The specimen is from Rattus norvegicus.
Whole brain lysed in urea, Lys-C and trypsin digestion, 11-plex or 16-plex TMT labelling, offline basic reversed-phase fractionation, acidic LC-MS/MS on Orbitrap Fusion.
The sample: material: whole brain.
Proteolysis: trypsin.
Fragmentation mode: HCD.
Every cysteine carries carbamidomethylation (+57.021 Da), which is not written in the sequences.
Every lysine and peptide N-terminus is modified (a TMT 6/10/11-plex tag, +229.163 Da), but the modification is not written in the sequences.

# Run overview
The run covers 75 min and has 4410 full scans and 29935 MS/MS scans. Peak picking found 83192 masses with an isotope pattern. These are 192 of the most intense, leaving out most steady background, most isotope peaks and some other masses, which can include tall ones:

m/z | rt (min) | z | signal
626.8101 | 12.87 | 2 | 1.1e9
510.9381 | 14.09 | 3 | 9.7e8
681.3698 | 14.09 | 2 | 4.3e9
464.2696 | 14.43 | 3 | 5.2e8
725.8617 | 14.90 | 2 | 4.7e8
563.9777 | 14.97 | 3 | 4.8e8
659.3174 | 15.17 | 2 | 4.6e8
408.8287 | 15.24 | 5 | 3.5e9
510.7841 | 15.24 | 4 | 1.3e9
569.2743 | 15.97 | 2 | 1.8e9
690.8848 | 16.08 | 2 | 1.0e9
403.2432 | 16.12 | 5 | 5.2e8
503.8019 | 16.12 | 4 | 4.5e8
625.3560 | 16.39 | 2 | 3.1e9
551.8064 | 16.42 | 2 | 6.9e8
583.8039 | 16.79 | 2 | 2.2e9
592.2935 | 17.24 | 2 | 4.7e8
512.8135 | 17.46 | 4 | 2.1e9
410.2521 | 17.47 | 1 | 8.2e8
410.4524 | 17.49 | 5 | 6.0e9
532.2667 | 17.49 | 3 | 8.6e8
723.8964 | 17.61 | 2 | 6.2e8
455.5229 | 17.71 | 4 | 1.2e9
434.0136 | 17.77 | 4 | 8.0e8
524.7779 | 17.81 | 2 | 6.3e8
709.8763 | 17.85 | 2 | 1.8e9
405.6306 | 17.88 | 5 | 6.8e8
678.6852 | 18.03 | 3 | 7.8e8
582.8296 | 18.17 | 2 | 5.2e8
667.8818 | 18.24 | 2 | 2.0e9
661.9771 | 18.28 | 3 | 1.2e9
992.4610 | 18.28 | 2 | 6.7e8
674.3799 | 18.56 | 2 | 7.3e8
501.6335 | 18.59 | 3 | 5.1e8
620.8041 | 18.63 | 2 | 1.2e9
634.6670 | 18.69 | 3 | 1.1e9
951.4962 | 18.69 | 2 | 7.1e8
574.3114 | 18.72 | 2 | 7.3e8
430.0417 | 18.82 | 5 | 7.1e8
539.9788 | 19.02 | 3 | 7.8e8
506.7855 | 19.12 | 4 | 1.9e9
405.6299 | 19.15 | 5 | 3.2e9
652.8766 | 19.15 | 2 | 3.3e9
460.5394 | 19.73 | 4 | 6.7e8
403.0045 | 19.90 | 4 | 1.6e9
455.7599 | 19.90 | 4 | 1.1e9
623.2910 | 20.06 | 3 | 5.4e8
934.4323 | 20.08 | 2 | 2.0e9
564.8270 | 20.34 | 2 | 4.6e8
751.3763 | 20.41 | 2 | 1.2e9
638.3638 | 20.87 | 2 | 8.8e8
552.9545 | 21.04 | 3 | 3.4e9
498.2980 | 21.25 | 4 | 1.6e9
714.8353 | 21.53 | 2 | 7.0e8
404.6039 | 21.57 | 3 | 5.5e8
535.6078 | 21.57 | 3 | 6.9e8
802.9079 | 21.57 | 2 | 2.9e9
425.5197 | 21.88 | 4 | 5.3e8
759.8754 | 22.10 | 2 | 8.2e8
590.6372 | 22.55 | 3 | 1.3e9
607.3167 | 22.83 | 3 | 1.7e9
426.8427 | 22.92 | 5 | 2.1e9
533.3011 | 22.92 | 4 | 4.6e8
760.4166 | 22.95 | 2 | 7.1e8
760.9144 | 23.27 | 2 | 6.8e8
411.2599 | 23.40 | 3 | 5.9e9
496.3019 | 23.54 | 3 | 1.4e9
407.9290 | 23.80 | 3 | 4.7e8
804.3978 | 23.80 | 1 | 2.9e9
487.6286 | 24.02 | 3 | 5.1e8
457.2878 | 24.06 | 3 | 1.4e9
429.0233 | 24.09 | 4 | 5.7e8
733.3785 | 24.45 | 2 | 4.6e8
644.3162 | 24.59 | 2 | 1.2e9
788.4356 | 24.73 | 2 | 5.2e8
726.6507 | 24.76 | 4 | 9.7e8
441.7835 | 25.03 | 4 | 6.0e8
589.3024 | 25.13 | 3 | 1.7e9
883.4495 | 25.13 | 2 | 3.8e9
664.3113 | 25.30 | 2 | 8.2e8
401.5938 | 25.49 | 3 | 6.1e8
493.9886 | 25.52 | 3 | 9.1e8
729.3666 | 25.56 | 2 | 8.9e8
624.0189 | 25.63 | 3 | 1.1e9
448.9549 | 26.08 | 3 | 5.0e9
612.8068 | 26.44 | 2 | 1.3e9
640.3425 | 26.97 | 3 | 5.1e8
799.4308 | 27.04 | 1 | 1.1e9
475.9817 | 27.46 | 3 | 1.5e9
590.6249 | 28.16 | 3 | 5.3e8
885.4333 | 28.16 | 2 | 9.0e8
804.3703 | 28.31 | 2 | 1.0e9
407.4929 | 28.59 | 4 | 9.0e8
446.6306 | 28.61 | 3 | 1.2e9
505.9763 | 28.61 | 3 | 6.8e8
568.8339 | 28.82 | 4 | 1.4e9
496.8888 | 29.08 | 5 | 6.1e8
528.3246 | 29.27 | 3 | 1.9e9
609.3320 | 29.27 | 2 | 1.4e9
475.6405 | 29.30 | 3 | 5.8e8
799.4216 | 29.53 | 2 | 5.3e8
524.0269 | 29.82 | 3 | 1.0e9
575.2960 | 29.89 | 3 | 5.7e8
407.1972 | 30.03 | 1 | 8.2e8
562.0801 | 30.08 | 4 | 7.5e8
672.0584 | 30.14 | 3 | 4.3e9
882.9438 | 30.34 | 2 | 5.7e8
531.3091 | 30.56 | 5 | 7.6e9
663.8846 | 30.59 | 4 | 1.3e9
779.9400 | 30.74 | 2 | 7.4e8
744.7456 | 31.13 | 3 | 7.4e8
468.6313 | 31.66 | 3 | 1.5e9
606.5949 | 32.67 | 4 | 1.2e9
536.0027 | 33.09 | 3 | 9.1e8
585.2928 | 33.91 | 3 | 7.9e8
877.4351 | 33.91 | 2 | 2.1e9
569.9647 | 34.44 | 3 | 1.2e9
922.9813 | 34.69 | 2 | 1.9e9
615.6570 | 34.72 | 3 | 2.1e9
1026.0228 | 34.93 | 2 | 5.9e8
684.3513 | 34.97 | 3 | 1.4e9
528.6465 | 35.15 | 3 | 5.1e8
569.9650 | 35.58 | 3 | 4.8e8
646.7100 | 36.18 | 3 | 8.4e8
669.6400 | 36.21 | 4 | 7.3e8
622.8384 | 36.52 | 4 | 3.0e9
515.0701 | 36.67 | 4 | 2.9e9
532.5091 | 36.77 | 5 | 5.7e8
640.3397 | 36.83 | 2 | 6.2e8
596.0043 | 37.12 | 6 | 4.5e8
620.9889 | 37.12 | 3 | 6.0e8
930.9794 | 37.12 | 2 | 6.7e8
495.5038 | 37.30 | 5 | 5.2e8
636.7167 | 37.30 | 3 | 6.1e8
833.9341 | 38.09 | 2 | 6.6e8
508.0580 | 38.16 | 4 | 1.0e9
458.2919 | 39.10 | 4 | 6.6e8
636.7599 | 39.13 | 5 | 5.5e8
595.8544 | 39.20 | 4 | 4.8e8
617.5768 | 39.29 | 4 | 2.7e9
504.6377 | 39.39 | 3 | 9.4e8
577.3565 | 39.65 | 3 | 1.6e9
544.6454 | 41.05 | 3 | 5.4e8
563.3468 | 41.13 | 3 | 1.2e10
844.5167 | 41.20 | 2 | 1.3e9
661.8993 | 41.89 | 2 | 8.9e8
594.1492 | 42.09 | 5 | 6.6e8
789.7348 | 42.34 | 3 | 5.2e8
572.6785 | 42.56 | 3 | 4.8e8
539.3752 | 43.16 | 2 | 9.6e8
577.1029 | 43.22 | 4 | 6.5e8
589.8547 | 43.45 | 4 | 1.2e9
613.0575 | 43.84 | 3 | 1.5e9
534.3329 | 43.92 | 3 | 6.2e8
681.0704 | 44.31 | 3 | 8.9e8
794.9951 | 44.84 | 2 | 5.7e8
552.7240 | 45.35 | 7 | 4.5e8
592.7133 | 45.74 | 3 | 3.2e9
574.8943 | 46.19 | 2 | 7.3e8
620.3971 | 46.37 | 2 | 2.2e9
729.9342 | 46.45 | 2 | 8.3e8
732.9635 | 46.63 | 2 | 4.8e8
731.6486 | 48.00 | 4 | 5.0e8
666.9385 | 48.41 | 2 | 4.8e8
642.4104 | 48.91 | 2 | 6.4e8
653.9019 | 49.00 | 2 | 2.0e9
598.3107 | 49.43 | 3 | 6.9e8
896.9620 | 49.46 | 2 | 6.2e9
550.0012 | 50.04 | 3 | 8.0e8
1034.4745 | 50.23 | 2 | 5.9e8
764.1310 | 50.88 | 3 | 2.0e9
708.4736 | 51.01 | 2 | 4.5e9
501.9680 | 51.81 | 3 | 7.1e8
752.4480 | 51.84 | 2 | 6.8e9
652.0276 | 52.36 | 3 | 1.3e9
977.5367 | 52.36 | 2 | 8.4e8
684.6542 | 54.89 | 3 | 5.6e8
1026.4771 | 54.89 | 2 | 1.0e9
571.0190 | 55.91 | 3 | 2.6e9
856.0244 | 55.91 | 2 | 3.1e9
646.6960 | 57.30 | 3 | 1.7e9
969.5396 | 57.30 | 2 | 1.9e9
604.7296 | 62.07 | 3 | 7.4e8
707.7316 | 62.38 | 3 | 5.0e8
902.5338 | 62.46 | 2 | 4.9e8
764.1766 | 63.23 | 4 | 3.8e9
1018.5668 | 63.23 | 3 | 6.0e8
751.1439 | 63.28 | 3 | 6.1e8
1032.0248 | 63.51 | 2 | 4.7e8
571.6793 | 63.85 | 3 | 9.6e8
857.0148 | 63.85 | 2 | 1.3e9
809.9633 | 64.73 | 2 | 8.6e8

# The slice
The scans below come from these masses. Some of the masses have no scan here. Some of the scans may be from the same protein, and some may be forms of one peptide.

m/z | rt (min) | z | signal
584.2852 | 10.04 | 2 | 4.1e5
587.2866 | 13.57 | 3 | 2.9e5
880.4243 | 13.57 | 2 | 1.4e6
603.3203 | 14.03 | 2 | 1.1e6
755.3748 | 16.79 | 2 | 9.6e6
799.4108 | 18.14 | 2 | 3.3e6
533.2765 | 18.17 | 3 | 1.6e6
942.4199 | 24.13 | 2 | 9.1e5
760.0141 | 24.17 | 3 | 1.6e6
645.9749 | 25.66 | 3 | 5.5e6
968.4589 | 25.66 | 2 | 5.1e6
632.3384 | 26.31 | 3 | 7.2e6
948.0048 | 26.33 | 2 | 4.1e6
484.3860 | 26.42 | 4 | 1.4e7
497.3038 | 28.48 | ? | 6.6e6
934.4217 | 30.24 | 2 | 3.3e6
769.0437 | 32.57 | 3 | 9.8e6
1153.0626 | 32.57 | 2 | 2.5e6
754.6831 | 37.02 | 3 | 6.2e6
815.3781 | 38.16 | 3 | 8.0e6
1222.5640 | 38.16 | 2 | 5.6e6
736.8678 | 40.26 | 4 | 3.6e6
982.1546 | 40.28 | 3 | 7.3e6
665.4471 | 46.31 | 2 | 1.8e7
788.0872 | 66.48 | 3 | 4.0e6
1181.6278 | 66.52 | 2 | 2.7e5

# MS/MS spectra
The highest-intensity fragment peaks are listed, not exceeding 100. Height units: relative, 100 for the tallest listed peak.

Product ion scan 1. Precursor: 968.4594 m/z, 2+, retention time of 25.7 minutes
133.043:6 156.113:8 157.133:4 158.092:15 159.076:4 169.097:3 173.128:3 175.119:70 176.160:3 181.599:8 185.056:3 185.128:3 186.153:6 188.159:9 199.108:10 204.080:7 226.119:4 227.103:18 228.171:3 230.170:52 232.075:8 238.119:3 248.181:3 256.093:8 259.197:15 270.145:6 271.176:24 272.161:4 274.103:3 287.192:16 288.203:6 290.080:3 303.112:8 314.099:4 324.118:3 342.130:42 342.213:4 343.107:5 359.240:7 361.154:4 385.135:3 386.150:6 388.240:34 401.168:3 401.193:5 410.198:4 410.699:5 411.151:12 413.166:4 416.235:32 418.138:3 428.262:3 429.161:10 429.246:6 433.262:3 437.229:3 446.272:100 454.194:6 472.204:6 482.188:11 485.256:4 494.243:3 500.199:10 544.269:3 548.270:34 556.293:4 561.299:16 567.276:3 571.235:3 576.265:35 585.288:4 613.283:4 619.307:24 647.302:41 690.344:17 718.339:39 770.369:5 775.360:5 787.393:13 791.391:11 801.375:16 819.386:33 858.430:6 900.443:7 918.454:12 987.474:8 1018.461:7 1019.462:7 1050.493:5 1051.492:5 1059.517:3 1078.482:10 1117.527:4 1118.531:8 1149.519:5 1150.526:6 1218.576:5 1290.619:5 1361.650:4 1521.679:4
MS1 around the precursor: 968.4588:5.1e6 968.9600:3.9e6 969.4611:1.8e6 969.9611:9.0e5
Fragment annotation: 175.119: y1 +R | 288.203: y2 +L | 359.240: y3 +A | 446.272: y4 +S | 561.299: y5 +D | 690.344: y6 +E | 787.393: y7 +P | 858.430: y8 +A | 1018.461: y9 +C | 1117.527: y10 +V | 1218.576: y11 +T | 287.192: b1 +G | 416.235: b2 +E | 576.265: b3 +C | 647.302: b4 +A | 718.339: b5 +A | 819.386: b6 +T | 918.454: b7 +V | 1078.482: b8 +C | 1149.519: b9 +A | 158.092: y1-NH3 | 271.176: y2-NH3 | 342.213: y3-NH3 | 428.262: y4-H2O | 429.246: y4-NH3 | 544.269: y5-NH3 | 770.369: y7-NH3 | 801.375: b6-H2O | 900.443: b7-H2O | 259.197: a1 | 388.240: a2 | 548.270: a3 | 619.307: a4 | 791.391: a6 | 1050.493: a8 | 157.133: int(AL-CO) | 159.076: int(SA) | 169.097: int(AP) | 185.128: int(AL) | 199.108: int(PE-CO) | 204.080: int(CA-CO) | 227.103: int(PE) | 232.075: int(CA) | 256.093: int(DSA-H2O) | 272.161: int(ATV) | 274.103: int(DSA) | 290.080: int(EC) | 303.112: int(CAA) | 324.118: int(PED-H2O) | 342.130: int(PED) | 361.154: int(TVC) | 413.166: int(APED) | 429.161: int(PEDS) | 500.199: int(PEDSA) | 613.283: int(PEDSAL) | 133.043: imm C(cam) | 230.170: intact tag | 1019.462: y9 isotope | 1051.492: a8 isotope | 1150.526: b9 isotope
Best candidate: GECAATVCAPEDSALR
Confidence: firm
Source protein: Family with sequence similarity 171, member A1 (Fam171a1, A0ABK0M7I5)

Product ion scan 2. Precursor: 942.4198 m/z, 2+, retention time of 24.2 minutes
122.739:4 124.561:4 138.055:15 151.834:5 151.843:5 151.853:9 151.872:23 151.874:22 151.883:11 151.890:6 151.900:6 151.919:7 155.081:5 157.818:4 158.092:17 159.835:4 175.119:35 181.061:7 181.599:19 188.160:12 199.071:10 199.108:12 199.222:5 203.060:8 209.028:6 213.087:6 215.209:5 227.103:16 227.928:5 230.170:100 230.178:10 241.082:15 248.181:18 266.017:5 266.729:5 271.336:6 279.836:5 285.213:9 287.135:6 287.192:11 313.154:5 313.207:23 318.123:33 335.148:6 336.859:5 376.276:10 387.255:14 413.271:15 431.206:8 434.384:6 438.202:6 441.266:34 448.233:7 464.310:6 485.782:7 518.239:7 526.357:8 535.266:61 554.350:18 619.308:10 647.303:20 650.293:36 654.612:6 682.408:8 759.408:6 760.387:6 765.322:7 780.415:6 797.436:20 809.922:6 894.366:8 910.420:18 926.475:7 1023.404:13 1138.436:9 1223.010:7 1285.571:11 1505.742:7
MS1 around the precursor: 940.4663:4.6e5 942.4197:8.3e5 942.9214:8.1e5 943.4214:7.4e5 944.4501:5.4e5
Fragment annotation: 175.119: y1 +R | 335.148: y2 +C | 448.233: y3 +L | 535.266: y4 +S | 650.293: y5 +D | 765.322: y6 +D | 894.366: y7 +E | 1023.404: y8 +E | 1138.436: y9 +D | 158.092: y1-NH3 | 318.123: y2-NH3 | 431.206: y3-NH3 | 518.239: y4-NH3 | 441.266: b2-CH4SO | 554.350: b3-CH4SO | 682.408: b4-CH4SO | 797.436: b5-CH4SO | 926.475: b6-CH4SO | 1285.571: b9-CH4SO | 910.420: p-CH4SO++ | 230.170: intact tag
Best candidate: M[Oxidation]QLQDEEDDSLCR
Confidence: firm
Source protein: E3 ubiquitin-protein ligase RNF34 (Rnf34, Q6AYH3)

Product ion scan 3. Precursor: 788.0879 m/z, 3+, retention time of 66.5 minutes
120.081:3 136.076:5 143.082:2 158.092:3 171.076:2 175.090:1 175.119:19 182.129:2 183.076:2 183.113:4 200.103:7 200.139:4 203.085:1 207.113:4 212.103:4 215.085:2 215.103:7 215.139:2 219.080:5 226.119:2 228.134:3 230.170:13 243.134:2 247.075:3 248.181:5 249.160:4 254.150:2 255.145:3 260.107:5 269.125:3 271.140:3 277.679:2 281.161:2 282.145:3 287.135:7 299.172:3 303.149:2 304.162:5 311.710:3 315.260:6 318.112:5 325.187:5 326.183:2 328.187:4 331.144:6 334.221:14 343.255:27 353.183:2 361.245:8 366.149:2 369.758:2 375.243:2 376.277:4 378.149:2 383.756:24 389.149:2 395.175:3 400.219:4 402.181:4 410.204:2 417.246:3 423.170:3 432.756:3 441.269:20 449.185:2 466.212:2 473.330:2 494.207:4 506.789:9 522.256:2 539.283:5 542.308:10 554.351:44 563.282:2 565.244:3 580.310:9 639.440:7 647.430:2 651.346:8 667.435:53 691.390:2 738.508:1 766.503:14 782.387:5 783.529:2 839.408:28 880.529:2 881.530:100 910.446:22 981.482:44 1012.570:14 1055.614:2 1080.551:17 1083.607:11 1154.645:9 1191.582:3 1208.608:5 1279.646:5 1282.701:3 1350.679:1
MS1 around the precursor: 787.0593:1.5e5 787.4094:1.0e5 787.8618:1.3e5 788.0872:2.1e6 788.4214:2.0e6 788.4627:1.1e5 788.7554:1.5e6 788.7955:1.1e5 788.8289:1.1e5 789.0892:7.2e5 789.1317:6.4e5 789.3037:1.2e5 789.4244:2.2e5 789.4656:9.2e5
Fragment annotation: 175.119: y1 +R | 304.162: y2 +E | 417.246: y3 +I | 580.310: y4 +Y | 651.346: y5 +A | 782.387: y6 +M | 839.408: y7 +G | 910.446: y8 +A | 981.482: y9 +A | 1080.551: y10 +V | 1208.608: y11 +Q | 1279.646: y12 +A | 1350.679: y13 +A | 343.255: b1 +L | 554.351: b3 +PN | 667.435: b4 +L | 766.503: b5 +V | 881.530: b6 +D | 1012.570: b7 +M | 1083.607: b8 +A | 1154.645: b9 +A | 1282.701: b10 +Q | 158.092: y1-NH3 | 287.135: y2-NH3 | 400.219: y3-NH3 | 563.282: y4-NH3 | 282.145: y4-NH3++ | 1191.582: y11-NH3 | 315.260: a1 | 639.440: a4 | 738.508: a5 | 1055.614: a8 | 143.082: int(AA) | 175.090: int(MA-CO) | 200.103: int(AQ) | 200.139: int(NL-CO) | 203.085: int(MA) | 212.103: int(PN) | 215.103: int(VD) | 215.139: int(IE-CO) | 219.080: int(DM-CO) | 228.134: int(NL) | 243.134: int(IE) | 247.075: int(DM) | 260.107: int(AGM) | 271.140: int(AAQ) | 299.172: int(AQV) | 318.112: int(DMA) | 325.187: int(PNL) | 328.187: int(LVD) | 331.144: int(AAGM) | 366.149: int(MAY) | 389.149: int(DMAA) | 402.181: int(MAAQ) | 423.170: int(GMAY) | 539.283: int(PNLVD) | 136.076: imm Y | 230.170: intact tag
Best candidate: LPNLVDMAAQVAAGMAYIER
Confidence: firm
Source protein: Tyrosine-protein kinase Fyn (Fyn, Q62844)

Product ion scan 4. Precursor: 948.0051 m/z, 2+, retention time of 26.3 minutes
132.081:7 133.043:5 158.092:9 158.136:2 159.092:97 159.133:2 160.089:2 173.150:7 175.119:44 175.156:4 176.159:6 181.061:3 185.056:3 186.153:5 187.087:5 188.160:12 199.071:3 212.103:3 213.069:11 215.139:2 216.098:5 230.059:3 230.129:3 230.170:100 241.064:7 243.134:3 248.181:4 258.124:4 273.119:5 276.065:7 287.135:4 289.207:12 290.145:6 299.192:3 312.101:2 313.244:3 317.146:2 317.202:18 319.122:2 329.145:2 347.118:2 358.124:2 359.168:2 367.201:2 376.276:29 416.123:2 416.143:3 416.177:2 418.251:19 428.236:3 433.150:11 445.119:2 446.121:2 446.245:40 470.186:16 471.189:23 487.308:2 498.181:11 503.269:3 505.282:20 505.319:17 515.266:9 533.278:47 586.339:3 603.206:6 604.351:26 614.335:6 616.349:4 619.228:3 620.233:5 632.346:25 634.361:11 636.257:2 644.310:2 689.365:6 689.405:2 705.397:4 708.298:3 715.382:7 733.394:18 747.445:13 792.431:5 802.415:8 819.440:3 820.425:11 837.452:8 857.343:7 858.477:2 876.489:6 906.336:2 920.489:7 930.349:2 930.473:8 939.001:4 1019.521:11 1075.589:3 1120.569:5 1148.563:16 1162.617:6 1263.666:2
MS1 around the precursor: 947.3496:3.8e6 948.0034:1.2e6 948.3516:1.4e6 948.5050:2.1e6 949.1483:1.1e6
Fragment annotation: 376.276: y1 +K | 505.319: y2 +E | 634.361: y3 +E | 747.445: y4 +L | 876.489: y5 +E | 1075.589: y7 +QA | 1162.617: y8 +S | 1263.666: y9 +T | 317.202: b1 +S | 446.245: b2 +E | 533.278: b3 +S | 632.346: b4 +V | 733.394: b5 +T | 820.425: b6 +S | 1019.521: b8 +QA | 1148.563: b9 +E | 487.308: y2-H2O | 616.349: y3-H2O | 858.477: y5-H2O | 428.236: b2-H2O | 515.266: b3-H2O | 614.335: b4-H2O | 715.382: b5-H2O | 802.415: b6-H2O | 930.473: b7-H2O | 289.207: a1 | 418.251: a2 | 505.282: a3 | 604.351: a4 | 705.397: a5 | 792.431: a6 | 1120.569: a9 | 939.001: p-H2O++ | 287.135: int(SQA) | 317.146: int(TSQ) | 329.145: int(QAE) | 416.177: int(SQAE) | 230.170: intact tag
Best candidate: SESVTSQAELEEK
Confidence: firm
Source protein: NIPA magnesium transporter 1 (Nipa1, A0ABK0LT49)

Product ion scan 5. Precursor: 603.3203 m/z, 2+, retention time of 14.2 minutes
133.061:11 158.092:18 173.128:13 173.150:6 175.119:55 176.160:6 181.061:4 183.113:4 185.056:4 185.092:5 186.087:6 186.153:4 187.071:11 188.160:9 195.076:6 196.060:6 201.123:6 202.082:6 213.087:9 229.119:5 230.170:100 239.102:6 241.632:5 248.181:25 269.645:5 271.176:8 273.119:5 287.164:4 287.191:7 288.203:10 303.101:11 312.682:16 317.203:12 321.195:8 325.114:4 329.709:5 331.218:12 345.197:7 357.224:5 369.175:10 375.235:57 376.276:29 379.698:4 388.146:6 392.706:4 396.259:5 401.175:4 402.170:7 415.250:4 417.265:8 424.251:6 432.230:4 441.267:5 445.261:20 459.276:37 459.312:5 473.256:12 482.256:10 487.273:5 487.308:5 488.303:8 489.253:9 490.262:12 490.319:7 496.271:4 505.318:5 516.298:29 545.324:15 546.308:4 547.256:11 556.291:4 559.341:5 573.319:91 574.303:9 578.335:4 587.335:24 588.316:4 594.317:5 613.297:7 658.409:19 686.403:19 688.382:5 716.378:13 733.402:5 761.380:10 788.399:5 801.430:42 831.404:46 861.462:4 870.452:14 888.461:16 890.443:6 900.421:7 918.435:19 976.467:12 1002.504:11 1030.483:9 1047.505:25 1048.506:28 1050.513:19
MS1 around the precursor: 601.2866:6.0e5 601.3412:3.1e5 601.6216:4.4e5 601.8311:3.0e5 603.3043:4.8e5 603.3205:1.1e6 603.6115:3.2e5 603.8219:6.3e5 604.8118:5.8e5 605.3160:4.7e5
Fragment annotation: 175.119: y1 +R | 288.203: y2 +L | 375.235: y3 +S | 490.262: y4 +D | 761.380: y7 +AAE | 317.203: b1 +S | 445.261: b2 +Q | 516.298: b3 +A | 587.335: b4 +A | 716.378: b5 +E | 831.404: b6 +D | 918.435: b7 +S | 158.092: y1-NH3 | 271.176: y2-NH3 | 357.224: y3-H2O | 900.421: b7-H2O | 417.265: a2 | 488.303: a3 | 559.341: a4 | 688.382: a5 | 890.443: a7 | 594.317: p-H2O++ | 230.170: intact tag
Best candidate: SQAAEDSLR
Confidence: firm
Source protein: Formin homology 2 domain containing 1 (Fhod1, A0A0G2JZ38)

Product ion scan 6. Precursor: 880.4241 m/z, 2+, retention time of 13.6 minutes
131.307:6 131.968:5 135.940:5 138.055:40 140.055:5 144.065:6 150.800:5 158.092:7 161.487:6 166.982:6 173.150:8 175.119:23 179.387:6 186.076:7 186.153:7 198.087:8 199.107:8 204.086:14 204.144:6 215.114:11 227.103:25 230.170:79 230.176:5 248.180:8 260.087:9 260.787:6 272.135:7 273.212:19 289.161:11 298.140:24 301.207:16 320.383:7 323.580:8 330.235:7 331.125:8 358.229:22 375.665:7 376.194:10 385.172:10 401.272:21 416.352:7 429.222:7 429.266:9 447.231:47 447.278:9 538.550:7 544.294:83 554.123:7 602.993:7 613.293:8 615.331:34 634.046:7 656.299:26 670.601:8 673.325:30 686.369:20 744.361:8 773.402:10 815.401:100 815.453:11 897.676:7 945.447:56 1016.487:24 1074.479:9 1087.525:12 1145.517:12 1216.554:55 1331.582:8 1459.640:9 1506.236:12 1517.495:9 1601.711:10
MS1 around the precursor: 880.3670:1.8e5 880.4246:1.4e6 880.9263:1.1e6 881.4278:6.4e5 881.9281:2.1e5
Fragment annotation: 175.119: y1 +R | 289.161: y3 +GG | 376.194: y4 +S | 447.231: y5 +A | 673.325: y7 +PE | 744.361: y8 +A | 815.401: y9 +A | 1074.479: y12 +SGD | 1145.517: y13 +A | 1216.554: y14 +A | 1331.582: y15 +D | 1459.640: y17 +GA | 301.207: b1 +A | 358.229: b2 +G | 429.266: b3 +A | 544.294: b4 +D | 615.331: b5 +A | 686.369: b6 +A | 773.402: b7 +S | 945.447: b9 +GD | 1016.487: b10 +A | 1087.525: b11 +A | 158.092: y1-NH3 | 215.114: y2-NH3 | 272.135: y3-NH3 | 429.222: y5-H2O | 656.299: y7-NH3 | 273.212: a1 | 330.235: a2 | 401.272: a3 | 199.107: int(PE-CO) | 227.103: int(PE) | 260.087: int(SGD) | 298.140: int(APE) | 331.125: int(ASGD) | 385.172: int(PEAS) | 230.170: intact tag
Best candidate: AGADAASGDAAPEASGGR
Confidence: firm
Source protein: Inactive phospholipase C-like protein 1 (Plcl1, Q62688)

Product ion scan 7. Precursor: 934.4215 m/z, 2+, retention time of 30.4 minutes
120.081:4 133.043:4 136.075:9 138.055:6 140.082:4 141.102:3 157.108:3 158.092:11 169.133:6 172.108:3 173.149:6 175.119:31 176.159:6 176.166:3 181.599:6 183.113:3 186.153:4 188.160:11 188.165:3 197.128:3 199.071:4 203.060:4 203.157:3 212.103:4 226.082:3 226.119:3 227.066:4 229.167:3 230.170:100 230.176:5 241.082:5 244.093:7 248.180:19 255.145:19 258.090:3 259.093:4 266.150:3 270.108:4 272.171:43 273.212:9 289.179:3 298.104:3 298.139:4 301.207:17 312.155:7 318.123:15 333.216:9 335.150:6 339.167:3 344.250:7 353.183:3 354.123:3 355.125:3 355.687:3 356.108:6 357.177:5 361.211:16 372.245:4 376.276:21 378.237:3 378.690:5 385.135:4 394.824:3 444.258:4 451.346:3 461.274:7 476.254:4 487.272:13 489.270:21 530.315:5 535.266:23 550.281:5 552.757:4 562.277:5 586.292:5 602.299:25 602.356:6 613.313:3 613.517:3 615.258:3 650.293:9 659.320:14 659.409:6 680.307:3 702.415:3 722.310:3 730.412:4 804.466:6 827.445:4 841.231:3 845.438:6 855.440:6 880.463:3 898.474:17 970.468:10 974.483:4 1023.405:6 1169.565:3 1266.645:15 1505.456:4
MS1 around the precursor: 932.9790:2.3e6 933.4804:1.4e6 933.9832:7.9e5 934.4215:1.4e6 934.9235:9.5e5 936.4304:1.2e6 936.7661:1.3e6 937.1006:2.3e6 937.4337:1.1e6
Against scan 2, the neutral mass is about 16.00 Da lighter. Recurring here: that scan's y1, y2, y4, y5 and y8.
Fragment annotation: 175.119: y1 +R | 335.150: y2 +C | 535.266: y4 +SL | 650.293: y5 +D | 1023.405: y8 +EED | 361.211: b1 +M | 489.270: b2 +Q | 602.356: b3 +L | 730.412: b4 +Q | 845.438: b5 +D | 974.483: b6 +E | 157.108: y1-H2O | 158.092: y1-NH3 | 318.123: y2-NH3 | 333.216: a1 | 461.274: a2 | 702.415: a4 | 357.177: int(LQD) | 133.043: imm C(cam) | 230.170: intact tag
Best candidate: MQLQDEEDDSLCR
Confidence: firm
Source protein: E3 ubiquitin-protein ligase RNF34 (Rnf34, Q6AYH3)

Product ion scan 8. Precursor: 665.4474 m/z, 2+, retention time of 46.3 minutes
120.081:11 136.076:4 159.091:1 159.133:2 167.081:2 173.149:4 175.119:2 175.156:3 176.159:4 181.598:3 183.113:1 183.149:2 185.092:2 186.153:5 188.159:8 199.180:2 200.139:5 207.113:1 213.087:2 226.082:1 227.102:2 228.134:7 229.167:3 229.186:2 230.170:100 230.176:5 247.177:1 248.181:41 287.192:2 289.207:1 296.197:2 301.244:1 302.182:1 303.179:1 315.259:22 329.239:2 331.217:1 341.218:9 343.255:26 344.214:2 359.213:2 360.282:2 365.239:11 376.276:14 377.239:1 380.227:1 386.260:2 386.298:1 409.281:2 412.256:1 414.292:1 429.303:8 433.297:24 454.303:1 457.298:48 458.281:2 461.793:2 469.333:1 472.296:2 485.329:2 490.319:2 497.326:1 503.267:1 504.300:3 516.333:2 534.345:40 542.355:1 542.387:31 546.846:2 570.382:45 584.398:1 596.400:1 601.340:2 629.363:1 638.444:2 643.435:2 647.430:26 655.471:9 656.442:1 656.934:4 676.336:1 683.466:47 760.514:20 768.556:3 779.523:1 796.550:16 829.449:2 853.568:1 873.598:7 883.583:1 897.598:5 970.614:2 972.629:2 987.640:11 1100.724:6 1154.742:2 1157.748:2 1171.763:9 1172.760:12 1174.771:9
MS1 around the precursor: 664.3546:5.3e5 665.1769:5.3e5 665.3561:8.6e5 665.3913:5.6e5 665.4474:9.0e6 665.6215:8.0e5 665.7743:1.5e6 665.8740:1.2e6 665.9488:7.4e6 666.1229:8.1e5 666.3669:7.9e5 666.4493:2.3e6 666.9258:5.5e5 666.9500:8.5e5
Fragment annotation: 376.276: y1 +K | 433.297: y2 +G | 534.345: y3 +T | 647.430: y4 +I | 760.514: y5 +L | 873.598: y6 +L | 987.640: y7 +N | 343.255: b1 +L | 457.298: b2 +N | 570.382: b3 +L | 683.466: b4 +L | 796.550: b5 +I | 897.598: b6 +T | 516.333: y3-H2O | 970.614: y7-NH3 | 779.523: b5-NH3 | 315.259: a1 | 429.303: a2 | 542.387: a3 | 655.471: a4 | 768.556: a5 | 656.442: p-H2O++ | 656.934: p-NH3++ | 200.139: int(NL-CO) | 228.134: int(NL) | 341.218: int(NLL) | 454.303: int(NLLI) | 230.170: intact tag
Best candidate: LNLLITGK
Confidence: firm
Source protein: Neurexophilin-1 (Nxph1, Q63366)

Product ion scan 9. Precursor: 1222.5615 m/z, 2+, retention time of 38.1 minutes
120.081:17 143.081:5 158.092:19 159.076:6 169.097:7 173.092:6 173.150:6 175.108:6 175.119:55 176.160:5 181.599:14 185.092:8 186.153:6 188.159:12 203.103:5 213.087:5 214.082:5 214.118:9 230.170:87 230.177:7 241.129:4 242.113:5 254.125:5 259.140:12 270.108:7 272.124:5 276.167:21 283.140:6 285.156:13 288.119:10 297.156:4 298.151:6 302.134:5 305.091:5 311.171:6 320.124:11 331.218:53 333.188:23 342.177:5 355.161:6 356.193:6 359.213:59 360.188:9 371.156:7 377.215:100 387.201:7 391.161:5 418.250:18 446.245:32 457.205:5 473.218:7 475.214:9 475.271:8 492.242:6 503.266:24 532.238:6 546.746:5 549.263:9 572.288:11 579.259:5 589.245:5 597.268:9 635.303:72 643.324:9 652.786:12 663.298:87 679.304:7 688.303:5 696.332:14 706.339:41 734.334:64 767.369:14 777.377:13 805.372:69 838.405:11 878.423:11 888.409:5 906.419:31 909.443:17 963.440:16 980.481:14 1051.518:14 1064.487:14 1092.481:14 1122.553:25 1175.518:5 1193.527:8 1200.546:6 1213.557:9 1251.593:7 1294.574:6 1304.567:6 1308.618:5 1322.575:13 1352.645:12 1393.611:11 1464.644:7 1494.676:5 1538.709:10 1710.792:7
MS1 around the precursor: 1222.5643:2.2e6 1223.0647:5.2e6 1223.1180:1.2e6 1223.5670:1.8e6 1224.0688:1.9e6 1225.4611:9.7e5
Fragment annotation: 175.119: y1 +R | 276.167: y2 +T | 377.215: y3 +T | 492.242: y4 +D | 549.263: y5 +G | 696.332: y6 +F | 767.369: y7 +A | 838.405: y8 +A | 909.443: y9 +A | 980.481: y10 +A | 1051.518: y11 +A | 1122.553: y12 +A | 1251.593: y13 +E | 1352.645: y14 +T | 1538.709: y16 +GE | 1710.792: y18 +AT | 359.213: b1 +E | 446.245: b2 +S | 503.266: b3 +G | 663.298: b4 +C | 734.334: b5 +A | 805.372: b6 +A | 906.419: b7 +T | 963.440: b8 +G | 1092.481: b9 +E | 1193.527: b10 +T | 1322.575: b11 +E | 1393.611: b12 +A | 1464.644: b13 +A | 158.092: y1-NH3 | 259.140: y2-NH3 | 360.188: y3-NH3 | 475.214: y4-NH3 | 532.238: y5-NH3 | 679.304: y6-NH3 | 888.409: b7-H2O | 1175.518: b10-H2O | 1304.567: b11-H2O | 331.218: a1 | 418.250: a2 | 475.271: a3 | 635.303: a4 | 706.339: a5 | 777.377: a6 | 878.423: a7 | 1064.487: a9 | 1294.574: a11 | 1213.557: p-H2O++ | 143.081: int(AA) | 159.076: int(TG) | 173.092: int(AT) | 175.108: int(TT-CO) | 185.092: int(TT-H2O) | 203.103: int(TT) | 214.118: int(AAA) | 270.108: int(TGE-H2O) | 272.124: int(EAA) | 285.156: int(AAAA) | 288.119: int(TGE) | 302.134: int(TEA) | 305.091: int(SGC) | 320.124: int(FGD) | 391.161: int(AFGD) | 120.081: imm F | 230.170: intact tag
Best candidate: ESGCAATGETEAAAAAAFGDTTR
Confidence: firm
Source protein: Family with sequence similarity 177, member A1 (Fam177a1, A0ABK0LN17)

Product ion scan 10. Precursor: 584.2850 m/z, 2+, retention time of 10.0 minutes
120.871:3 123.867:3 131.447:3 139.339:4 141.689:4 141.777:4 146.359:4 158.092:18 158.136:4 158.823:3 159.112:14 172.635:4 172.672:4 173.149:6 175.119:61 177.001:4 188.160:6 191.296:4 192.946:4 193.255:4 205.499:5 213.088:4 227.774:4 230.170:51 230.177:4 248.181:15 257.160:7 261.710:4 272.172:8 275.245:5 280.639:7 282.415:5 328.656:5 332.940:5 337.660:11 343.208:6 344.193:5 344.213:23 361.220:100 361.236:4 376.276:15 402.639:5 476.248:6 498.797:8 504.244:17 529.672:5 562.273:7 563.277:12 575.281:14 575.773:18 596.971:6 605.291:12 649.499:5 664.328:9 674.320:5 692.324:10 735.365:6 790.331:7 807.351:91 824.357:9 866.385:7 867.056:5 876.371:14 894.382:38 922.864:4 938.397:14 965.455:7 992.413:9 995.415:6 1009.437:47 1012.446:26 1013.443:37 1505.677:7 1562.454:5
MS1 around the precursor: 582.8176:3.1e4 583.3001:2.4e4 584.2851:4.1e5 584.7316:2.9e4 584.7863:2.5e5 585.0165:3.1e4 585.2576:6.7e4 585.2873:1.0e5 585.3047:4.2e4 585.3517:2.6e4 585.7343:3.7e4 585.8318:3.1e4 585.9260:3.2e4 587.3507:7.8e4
Fragment annotation: 175.119: y1 +R | 361.220: y3 +SV | 476.248: y4 +D | 563.277: y5 +S | 664.328: y6 +T | 824.357: y7 +C | 344.213: b1 +N | 504.244: b2 +C | 605.291: b3 +T | 692.324: b4 +S | 807.351: b5 +D | 894.382: b6 +S | 158.092: y1-NH3 | 257.160: y2-NH3 | 343.208: y3-H2O | 344.193: y3-NH3 | 674.320: b4-H2O | 790.331: b5-NH3 | 876.371: b6-H2O | 866.385: a6 | 575.281: p-H2O++ | 575.773: p-NH3++ | 230.170: intact tag
Best candidate: NCTSDSVR
Confidence: firm
Source protein: Focal adhesion kinase 1 (Ptk2, O35346)

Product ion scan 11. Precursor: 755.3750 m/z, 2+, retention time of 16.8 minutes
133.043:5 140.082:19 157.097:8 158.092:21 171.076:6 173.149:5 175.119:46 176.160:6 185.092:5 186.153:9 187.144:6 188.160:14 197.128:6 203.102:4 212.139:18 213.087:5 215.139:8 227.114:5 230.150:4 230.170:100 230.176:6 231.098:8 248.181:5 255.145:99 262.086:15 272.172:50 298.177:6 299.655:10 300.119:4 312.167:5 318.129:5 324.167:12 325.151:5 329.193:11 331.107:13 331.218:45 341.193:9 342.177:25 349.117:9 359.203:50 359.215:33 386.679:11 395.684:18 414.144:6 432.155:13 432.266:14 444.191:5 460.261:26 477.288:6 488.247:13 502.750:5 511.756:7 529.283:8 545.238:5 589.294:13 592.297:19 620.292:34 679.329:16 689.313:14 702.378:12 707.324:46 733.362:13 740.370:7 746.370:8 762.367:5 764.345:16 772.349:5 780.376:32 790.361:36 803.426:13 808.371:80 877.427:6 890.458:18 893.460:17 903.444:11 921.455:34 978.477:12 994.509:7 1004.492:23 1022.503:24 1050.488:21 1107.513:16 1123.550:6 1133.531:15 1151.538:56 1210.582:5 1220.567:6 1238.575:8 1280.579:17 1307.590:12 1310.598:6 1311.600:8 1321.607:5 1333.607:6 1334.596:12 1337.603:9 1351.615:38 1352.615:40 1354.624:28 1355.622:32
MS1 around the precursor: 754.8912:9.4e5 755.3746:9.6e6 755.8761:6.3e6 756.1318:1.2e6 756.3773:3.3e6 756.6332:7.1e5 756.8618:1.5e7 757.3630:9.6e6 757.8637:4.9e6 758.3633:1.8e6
Fragment annotation: 175.119: y1 +R | 272.172: y2 +P | 359.203: y3 +S | 488.247: y4 +E | 589.294: y5 +T | 702.378: y6 +L | 803.426: y7 +T | 890.458: y8 +S | 1050.488: y9 +C | 359.215: b1 +E | 460.261: b2 +T | 620.292: b3 +C | 707.324: b4 +S | 808.371: b5 +T | 921.455: b6 +L | 1022.503: b7 +T | 1151.538: b8 +E | 1238.575: b9 +S | 158.092: y1-NH3 | 255.145: y2-NH3 | 341.193: y3-H2O | 342.177: y3-NH3 | 689.313: b4-H2O | 790.361: b5-H2O | 903.444: b6-H2O | 1004.492: b7-H2O | 1133.531: b8-H2O | 1220.567: b9-H2O | 331.218: a1 | 432.266: a2 | 592.297: a3 | 679.329: a4 | 780.376: a5 | 893.460: a6 | 994.509: a7 | 1123.550: a8 | 1210.582: a9 | 746.370: p-H2O++ | 157.097: int(SP-CO) | 185.092: int(SP) | 187.144: int(TL-CO) | 197.128: int(TL-H2O) | 203.102: int(TE-CO) | 213.087: int(TE-H2O) | 215.139: int(TL) | 231.098: int(TE) | 262.086: int(TC) | 300.119: int(TES-H2O) | 318.129: int(TES) | 331.107: int(TCS-H2O) | 349.117: int(TCS) | 133.043: imm C(cam) | 230.170: intact tag
Best candidate: ETCSTLTESPR
Confidence: firm
Source protein: Enhancer of mRNA-decapping protein 4 (Edc4, Q3ZAV8)

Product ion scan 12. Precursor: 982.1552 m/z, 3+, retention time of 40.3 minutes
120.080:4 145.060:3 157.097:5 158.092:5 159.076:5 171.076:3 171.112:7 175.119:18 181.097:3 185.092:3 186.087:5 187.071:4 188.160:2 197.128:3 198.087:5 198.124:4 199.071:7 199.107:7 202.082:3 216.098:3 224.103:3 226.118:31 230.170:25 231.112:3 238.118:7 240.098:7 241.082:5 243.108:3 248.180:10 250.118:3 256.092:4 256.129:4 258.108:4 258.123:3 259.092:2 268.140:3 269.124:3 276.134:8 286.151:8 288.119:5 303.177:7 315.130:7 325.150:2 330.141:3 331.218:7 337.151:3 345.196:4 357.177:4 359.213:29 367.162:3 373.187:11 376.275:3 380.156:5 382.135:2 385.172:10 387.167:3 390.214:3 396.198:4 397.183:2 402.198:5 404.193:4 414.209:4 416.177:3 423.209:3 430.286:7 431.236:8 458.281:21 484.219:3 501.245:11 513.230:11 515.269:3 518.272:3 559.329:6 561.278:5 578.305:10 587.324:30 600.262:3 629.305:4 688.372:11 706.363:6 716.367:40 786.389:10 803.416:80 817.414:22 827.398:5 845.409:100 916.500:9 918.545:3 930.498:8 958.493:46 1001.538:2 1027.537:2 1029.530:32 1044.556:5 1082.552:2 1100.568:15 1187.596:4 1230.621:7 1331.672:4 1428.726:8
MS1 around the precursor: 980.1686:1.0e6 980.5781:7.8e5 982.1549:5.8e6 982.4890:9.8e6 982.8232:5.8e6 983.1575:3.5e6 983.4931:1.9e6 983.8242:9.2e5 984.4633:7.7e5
Fragment annotation: 175.119: y1 +R | 303.177: y2 +Q | 431.236: y3 +Q | 578.305: y4 +F | 706.363: y5 +Q | 803.416: y6 +P | 916.500: y7 +I | 1044.556: y8 +Q | 1230.621: y10 +GE | 1331.672: y11 +T | 1428.726: y12 +P | 359.213: b1 +E | 458.281: b2 +V | 587.324: b3 +E | 716.367: b4 +E | 845.409: b5 +E | 958.493: b6 +L | 1029.530: b7 +A | 1100.568: b8 +A | 1187.596: b9 +S | 158.092: y1-NH3 | 286.151: y2-NH3 | 414.209: y3-NH3 | 561.278: y4-NH3 | 786.389: y6-NH3 | 1027.537: y8-NH3 | 827.398: b5-H2O | 1082.552: b8-H2O | 331.218: a1 | 430.286: a2 | 559.329: a3 | 688.372: a4 | 817.414: a5 | 930.498: a6 | 1001.538: a7 | 145.060: int(SG) | 157.097: int(SP-CO) | 159.076: int(AS) | 171.112: int(PT-CO) | 181.097: int(PT-H2O) | 185.092: int(SP) | 186.087: int(GQ) | 187.071: int(GE) | 198.087: int(QS-H2O) | 198.124: int(PQ-CO) | 199.107: int(PT) | 202.082: int(SGG) | 216.098: int(QS) | 226.118: int(PQ) | 238.118: int(PTG-H2O) | 240.098: int(EQ-H2O) | 241.082: int(EE-H2O) | 243.108: int(GGQ) | 256.129: int(PTG) | 258.108: int(EQ) | 259.092: int(EE) | 276.134: int(QF) | 288.119: int(TGE) | 315.130: int(GEQ) | 330.141: int(SGGQ) | 373.187: int(PQF) | 385.172: int(PTGE) | 404.193: int(QFQ) | 416.177: int(TGEQ) | 501.245: int(PQFQ) | 513.230: int(PTGEQ) | 629.305: int(PQFQQ) | 120.080: imm F | 230.170: intact tag
Best candidate: EVEEELAASGGQSPTGEQIPQFQQR
Confidence: firm
Source protein: Microtubule-actin cross-linking factor 1 (Macf1, D3ZHV2)

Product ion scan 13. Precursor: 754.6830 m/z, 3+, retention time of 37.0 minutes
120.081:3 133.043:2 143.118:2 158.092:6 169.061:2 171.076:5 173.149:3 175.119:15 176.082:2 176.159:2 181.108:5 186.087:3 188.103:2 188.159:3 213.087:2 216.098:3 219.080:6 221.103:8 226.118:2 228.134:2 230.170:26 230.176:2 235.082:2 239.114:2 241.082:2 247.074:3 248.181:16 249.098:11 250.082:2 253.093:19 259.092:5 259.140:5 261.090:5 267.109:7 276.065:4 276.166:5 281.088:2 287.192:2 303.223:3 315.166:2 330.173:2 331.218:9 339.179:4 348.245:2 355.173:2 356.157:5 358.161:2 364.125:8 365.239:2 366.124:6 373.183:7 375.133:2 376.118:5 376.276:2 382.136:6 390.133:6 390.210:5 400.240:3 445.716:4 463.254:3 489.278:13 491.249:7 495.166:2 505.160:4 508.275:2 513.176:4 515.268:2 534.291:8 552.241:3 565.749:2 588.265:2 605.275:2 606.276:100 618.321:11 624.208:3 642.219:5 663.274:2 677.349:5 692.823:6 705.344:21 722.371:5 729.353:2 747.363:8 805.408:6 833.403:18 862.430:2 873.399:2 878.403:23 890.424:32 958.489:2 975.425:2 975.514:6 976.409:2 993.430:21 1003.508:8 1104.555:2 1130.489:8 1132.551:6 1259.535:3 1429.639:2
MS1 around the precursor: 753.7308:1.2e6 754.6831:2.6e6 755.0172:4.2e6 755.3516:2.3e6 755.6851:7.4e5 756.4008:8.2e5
Fragment annotation: 175.119: y1 +R | 276.166: y2 +T | 390.210: y3 +N | 489.278: y4 +V | 618.321: y5 +E | 747.363: y6 +E | 878.403: y7 +M | 993.430: y8 +D | 1130.489: y9 +H | 565.749: y9++ | 1259.535: y10 +E | 1429.639: y12 +GL | 331.218: b1 +T | 491.249: b2 +C | 606.276: b3 +D | 705.344: b4 +V | 833.403: b5 +Q | 890.424: b6 +G | 1003.508: b7 +L | 1132.551: b8 +E | 692.823: b10++ +HD | 158.092: y1-NH3 | 259.140: y2-NH3 | 373.183: y3-NH3 | 729.353: y6-H2O | 975.425: y8-H2O | 976.409: y8-NH3 | 588.265: b3-H2O | 873.399: b6-NH3 | 303.223: a1 | 463.254: a2 | 677.349: a4 | 805.408: a5 | 862.430: a6 | 975.514: a7 | 1104.555: a8 | 186.087: int(QG) | 188.103: int(NT-CO) | 216.098: int(NT) | 219.080: int(DM-CO) | 228.134: int(VQ) | 239.114: int(EH-CO) | 241.082: int(EE-H2O) | 247.074: int(DM) | 249.098: int(EH-H2O) | 253.093: int(HD) | 259.092: int(EE) | 261.090: int(ME) | 267.109: int(EH) | 276.065: int(CD) | 315.166: int(VNT) | 358.161: int(EEV) | 364.125: int(EHD-H2O) | 375.133: int(CDV) | 376.118: int(DME) | 382.136: int(EHD) | 390.133: int(MEE) | 505.160: int(DMEE) | 513.176: int(EHDM) | 133.043: imm C(cam) | 230.170: intact tag
Best candidate: TCDVQGLEHDMEEVNTR
Confidence: firm
Source protein: Microtubule-actin cross-linking factor 1 (Macf1, D3ZHV2)

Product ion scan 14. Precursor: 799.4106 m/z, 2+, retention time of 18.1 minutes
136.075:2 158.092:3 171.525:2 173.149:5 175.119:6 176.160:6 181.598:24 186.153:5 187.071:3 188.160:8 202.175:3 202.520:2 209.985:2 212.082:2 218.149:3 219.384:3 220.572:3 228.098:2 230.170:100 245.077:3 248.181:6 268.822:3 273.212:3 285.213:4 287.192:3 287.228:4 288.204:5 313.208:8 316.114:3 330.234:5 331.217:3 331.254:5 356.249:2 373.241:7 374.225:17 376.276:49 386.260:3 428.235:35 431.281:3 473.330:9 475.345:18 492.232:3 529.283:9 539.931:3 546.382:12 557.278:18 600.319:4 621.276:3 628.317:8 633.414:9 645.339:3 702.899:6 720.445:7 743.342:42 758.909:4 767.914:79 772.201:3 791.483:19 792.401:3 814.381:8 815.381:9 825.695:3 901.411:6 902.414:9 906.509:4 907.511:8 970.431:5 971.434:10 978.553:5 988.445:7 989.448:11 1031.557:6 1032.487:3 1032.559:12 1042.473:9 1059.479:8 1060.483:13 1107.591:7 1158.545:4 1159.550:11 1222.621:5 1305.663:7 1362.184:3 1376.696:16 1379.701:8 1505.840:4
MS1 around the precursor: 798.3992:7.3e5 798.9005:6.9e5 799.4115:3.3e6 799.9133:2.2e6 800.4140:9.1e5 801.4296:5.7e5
Fragment annotation: 376.276: y1 +K | 475.345: y2 +V | 546.382: y3 +A | 633.414: y4 +S | 720.445: y5 +S | 791.483: y6 +A | 906.509: y7 +D | 492.232: b2 +M[Oxidation]D | 621.276: b3 +E | 428.235: b2-CH4SO | 557.278: b3-CH4SO | 628.317: b4-CH4SO | 743.342: b5-CH4SO | 814.381: b6-CH4SO | 901.411: b7-CH4SO | 988.445: b8-CH4SO | 1059.479: b9-CH4SO | 1158.545: b10-CH4SO | 230.170: intact tag
Best candidate: M[Oxidation]DEADASSAVK
Confidence: firm
Source protein: TAR DNA-binding protein 43 (Tardbp, A0A8I6GLU8)

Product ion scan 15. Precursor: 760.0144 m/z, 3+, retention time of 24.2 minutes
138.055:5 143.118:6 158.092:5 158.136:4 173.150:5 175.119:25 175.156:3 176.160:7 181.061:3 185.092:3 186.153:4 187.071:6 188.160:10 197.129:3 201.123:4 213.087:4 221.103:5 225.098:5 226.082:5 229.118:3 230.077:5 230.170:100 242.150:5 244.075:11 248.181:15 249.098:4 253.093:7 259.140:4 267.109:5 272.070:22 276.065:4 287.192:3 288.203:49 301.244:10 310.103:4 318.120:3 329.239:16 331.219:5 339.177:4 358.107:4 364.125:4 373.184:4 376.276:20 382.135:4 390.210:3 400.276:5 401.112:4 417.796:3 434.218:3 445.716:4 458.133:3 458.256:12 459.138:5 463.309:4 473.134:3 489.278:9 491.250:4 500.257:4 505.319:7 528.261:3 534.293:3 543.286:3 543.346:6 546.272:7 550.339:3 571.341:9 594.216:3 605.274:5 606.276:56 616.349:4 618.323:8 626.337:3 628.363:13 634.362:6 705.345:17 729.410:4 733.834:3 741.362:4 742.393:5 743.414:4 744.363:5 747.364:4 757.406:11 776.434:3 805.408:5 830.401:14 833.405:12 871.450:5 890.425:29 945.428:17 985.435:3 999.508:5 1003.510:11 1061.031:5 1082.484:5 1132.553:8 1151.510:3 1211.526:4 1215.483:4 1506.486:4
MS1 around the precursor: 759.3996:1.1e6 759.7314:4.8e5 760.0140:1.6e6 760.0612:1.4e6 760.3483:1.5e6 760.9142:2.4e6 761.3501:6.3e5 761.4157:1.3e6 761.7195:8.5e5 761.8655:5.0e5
Relative to scan 13, this peptide measures about 15.99 Da heavier. Shared peaks include scan 13's b6, b7, b8, y1, y3, y4, y5 and y6.
Fragment annotation: 175.119: y1 +R | 390.210: y3 +NT | 489.278: y4 +V | 618.323: y5 +E | 747.364: y6 +E | 331.219: b1 +T | 491.250: b2 +C | 606.276: b3 +D | 705.345: b4 +V | 833.405: b5 +Q | 890.425: b6 +G | 1003.510: b7 +L | 1132.553: b8 +E | 158.092: y1-NH3 | 259.140: y2-NH3 | 373.184: y3-NH3 | 830.401: y7-CH4SO | 945.428: y8-CH4SO | 1082.484: y9-CH4SO | 1211.526: y10-CH4SO | 805.408: a5 | 364.125: int(EHD-H2O) | 382.135: int(EHD) | 230.170: intact tag
Best candidate: TCDVQGLEHDM[Oxidation]EEVNTR
Confidence: firm
Source protein: Microtubule-actin cross-linking factor 1 (Macf1, D3ZHV2)

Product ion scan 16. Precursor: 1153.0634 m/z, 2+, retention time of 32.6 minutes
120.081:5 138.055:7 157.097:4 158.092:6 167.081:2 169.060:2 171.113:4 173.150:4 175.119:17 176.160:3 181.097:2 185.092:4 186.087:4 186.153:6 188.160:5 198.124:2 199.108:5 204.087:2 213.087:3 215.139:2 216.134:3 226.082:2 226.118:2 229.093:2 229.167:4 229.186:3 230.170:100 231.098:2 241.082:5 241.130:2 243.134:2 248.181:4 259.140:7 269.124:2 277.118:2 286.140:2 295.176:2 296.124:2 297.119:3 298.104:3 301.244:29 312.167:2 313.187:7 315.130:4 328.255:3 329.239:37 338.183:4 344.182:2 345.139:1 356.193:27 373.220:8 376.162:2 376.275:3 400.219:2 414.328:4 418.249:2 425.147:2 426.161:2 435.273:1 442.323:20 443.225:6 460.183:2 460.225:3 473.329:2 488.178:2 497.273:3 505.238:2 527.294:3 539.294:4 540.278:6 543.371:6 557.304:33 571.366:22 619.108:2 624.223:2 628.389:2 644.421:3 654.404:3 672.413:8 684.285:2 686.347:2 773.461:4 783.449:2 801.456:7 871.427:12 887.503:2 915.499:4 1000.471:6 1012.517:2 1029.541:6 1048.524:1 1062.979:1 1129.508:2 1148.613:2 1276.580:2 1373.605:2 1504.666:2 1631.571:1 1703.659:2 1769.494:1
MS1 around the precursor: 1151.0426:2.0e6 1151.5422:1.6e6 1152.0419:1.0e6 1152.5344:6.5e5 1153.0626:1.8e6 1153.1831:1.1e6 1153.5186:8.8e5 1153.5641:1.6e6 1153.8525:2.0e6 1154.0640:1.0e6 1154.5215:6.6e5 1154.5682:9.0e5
Fragment annotation: 175.119: y1 +R | 373.220: y3 +PT | 557.304: y5 +PS | 686.347: y6 +E | 871.427: y8 +GQ | 1000.471: y9 +E | 1129.508: y10 +E | 1276.580: y11 +F | 1504.666: y13 +NN | 329.239: b1 +V | 442.323: b2 +L | 571.366: b3 +E | 672.413: b4 +T | 801.456: b5 +E | 915.499: b6 +N | 1029.541: b7 +N | 158.092: y1-NH3 | 259.140: y2-NH3 | 356.193: y3-NH3 | 443.225: y4-NH3 | 539.294: y5-H2O | 540.278: y5-NH3 | 1373.605: y12-NH3 | 654.404: b4-H2O | 783.449: b5-H2O | 1012.517: b7-NH3 | 301.244: a1 | 414.328: a2 | 543.371: a3 | 644.421: a4 | 773.461: a5 | 887.503: a6 | 157.097: int(PS-CO) | 167.081: int(PS-H2O) | 171.113: int(PT-CO) | 181.097: int(PT-H2O) | 185.092: int(PS) | 186.087: int(GQ) | 199.108: int(PT) | 213.087: int(ET-H2O) | 215.139: int(LE-CO) | 229.093: int(NN) | 231.098: int(ET) | 243.134: int(LE) | 277.118: int(FE) | 286.140: int(SPT) | 297.119: int(EGQ-H2O) | 315.130: int(EGQ) | 344.182: int(LET) | 345.139: int(TEN) | 376.162: int(NNF) | 120.081: imm F | 230.170: intact tag
Best candidate: VLETENNFEEGQEPSPTR
Confidence: firm
Source protein: Microtubule-actin cross-linking factor 1 (Macf1, D3ZHV2)

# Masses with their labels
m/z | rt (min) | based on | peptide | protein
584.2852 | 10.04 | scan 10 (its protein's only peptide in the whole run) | NCTSDSVR | Ptk2 (rests on one peptide)
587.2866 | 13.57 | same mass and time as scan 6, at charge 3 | AGADAASGDAAPEASGGR | Plcl1
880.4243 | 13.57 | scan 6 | AGADAASGDAAPEASGGR | Plcl1
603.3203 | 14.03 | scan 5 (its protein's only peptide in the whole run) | SQAAEDSLR | Fhod1 (rests on one peptide)
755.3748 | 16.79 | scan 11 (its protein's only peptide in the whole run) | ETCSTLTESPR | Edc4 (rests on one peptide)
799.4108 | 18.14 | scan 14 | M[Oxidation]DEADASSAVK | Tardbp
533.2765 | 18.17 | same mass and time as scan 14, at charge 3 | M[Oxidation]DEADASSAVK | Tardbp
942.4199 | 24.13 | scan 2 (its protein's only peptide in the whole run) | M[Oxidation]QLQDEEDDSLCR | Rnf34 (rests on one peptide)
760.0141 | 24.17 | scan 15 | TCDVQGLEHDM[Oxidation]EEVNTR | Macf1
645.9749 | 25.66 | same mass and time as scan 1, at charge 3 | GECAATVCAPEDSALR | Fam171a1
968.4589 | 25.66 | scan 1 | GECAATVCAPEDSALR | Fam171a1
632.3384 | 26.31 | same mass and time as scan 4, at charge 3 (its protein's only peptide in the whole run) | SESVTSQAELEEK | Nipa1 (rests on one peptide)
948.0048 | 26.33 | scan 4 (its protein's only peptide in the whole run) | SESVTSQAELEEK | Nipa1 (rests on one peptide)
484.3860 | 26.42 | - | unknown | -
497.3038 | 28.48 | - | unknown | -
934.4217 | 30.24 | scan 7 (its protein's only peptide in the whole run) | MQLQDEEDDSLCR | Rnf34 (rests on one peptide)
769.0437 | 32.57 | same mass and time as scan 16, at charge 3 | VLETENNFEEGQEPSPTR | Macf1
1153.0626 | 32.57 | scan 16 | VLETENNFEEGQEPSPTR | Macf1
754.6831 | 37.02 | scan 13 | TCDVQGLEHDMEEVNTR | Macf1
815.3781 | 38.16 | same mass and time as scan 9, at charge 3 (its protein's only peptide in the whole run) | ESGCAATGETEAAAAAAFGDTTR | Fam177a1 (rests on one peptide)
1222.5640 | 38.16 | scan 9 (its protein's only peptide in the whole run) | ESGCAATGETEAAAAAAFGDTTR | Fam177a1 (rests on one peptide)
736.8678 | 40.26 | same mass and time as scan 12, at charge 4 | EVEEELAASGGQSPTGEQIPQFQQR | Macf1
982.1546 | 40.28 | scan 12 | EVEEELAASGGQSPTGEQIPQFQQR | Macf1
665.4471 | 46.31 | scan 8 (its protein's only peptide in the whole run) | LNLLITGK | Nxph1 (rests on one peptide)
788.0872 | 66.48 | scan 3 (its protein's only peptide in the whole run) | LPNLVDMAAQVAAGMAYIER | Fyn (rests on one peptide)
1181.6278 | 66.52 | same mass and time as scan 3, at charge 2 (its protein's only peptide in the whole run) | LPNLVDMAAQVAAGMAYIER | Fyn (rests on one peptide)

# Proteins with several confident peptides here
- Scans 12, 13, 15 and 16: 3 peptides of Microtubule-actin cross-linking factor 1 (Macf1, D3ZHV2). These scans cover residues 1882-1899, 3241-3257 and 3622-3646 of its 5430 residues.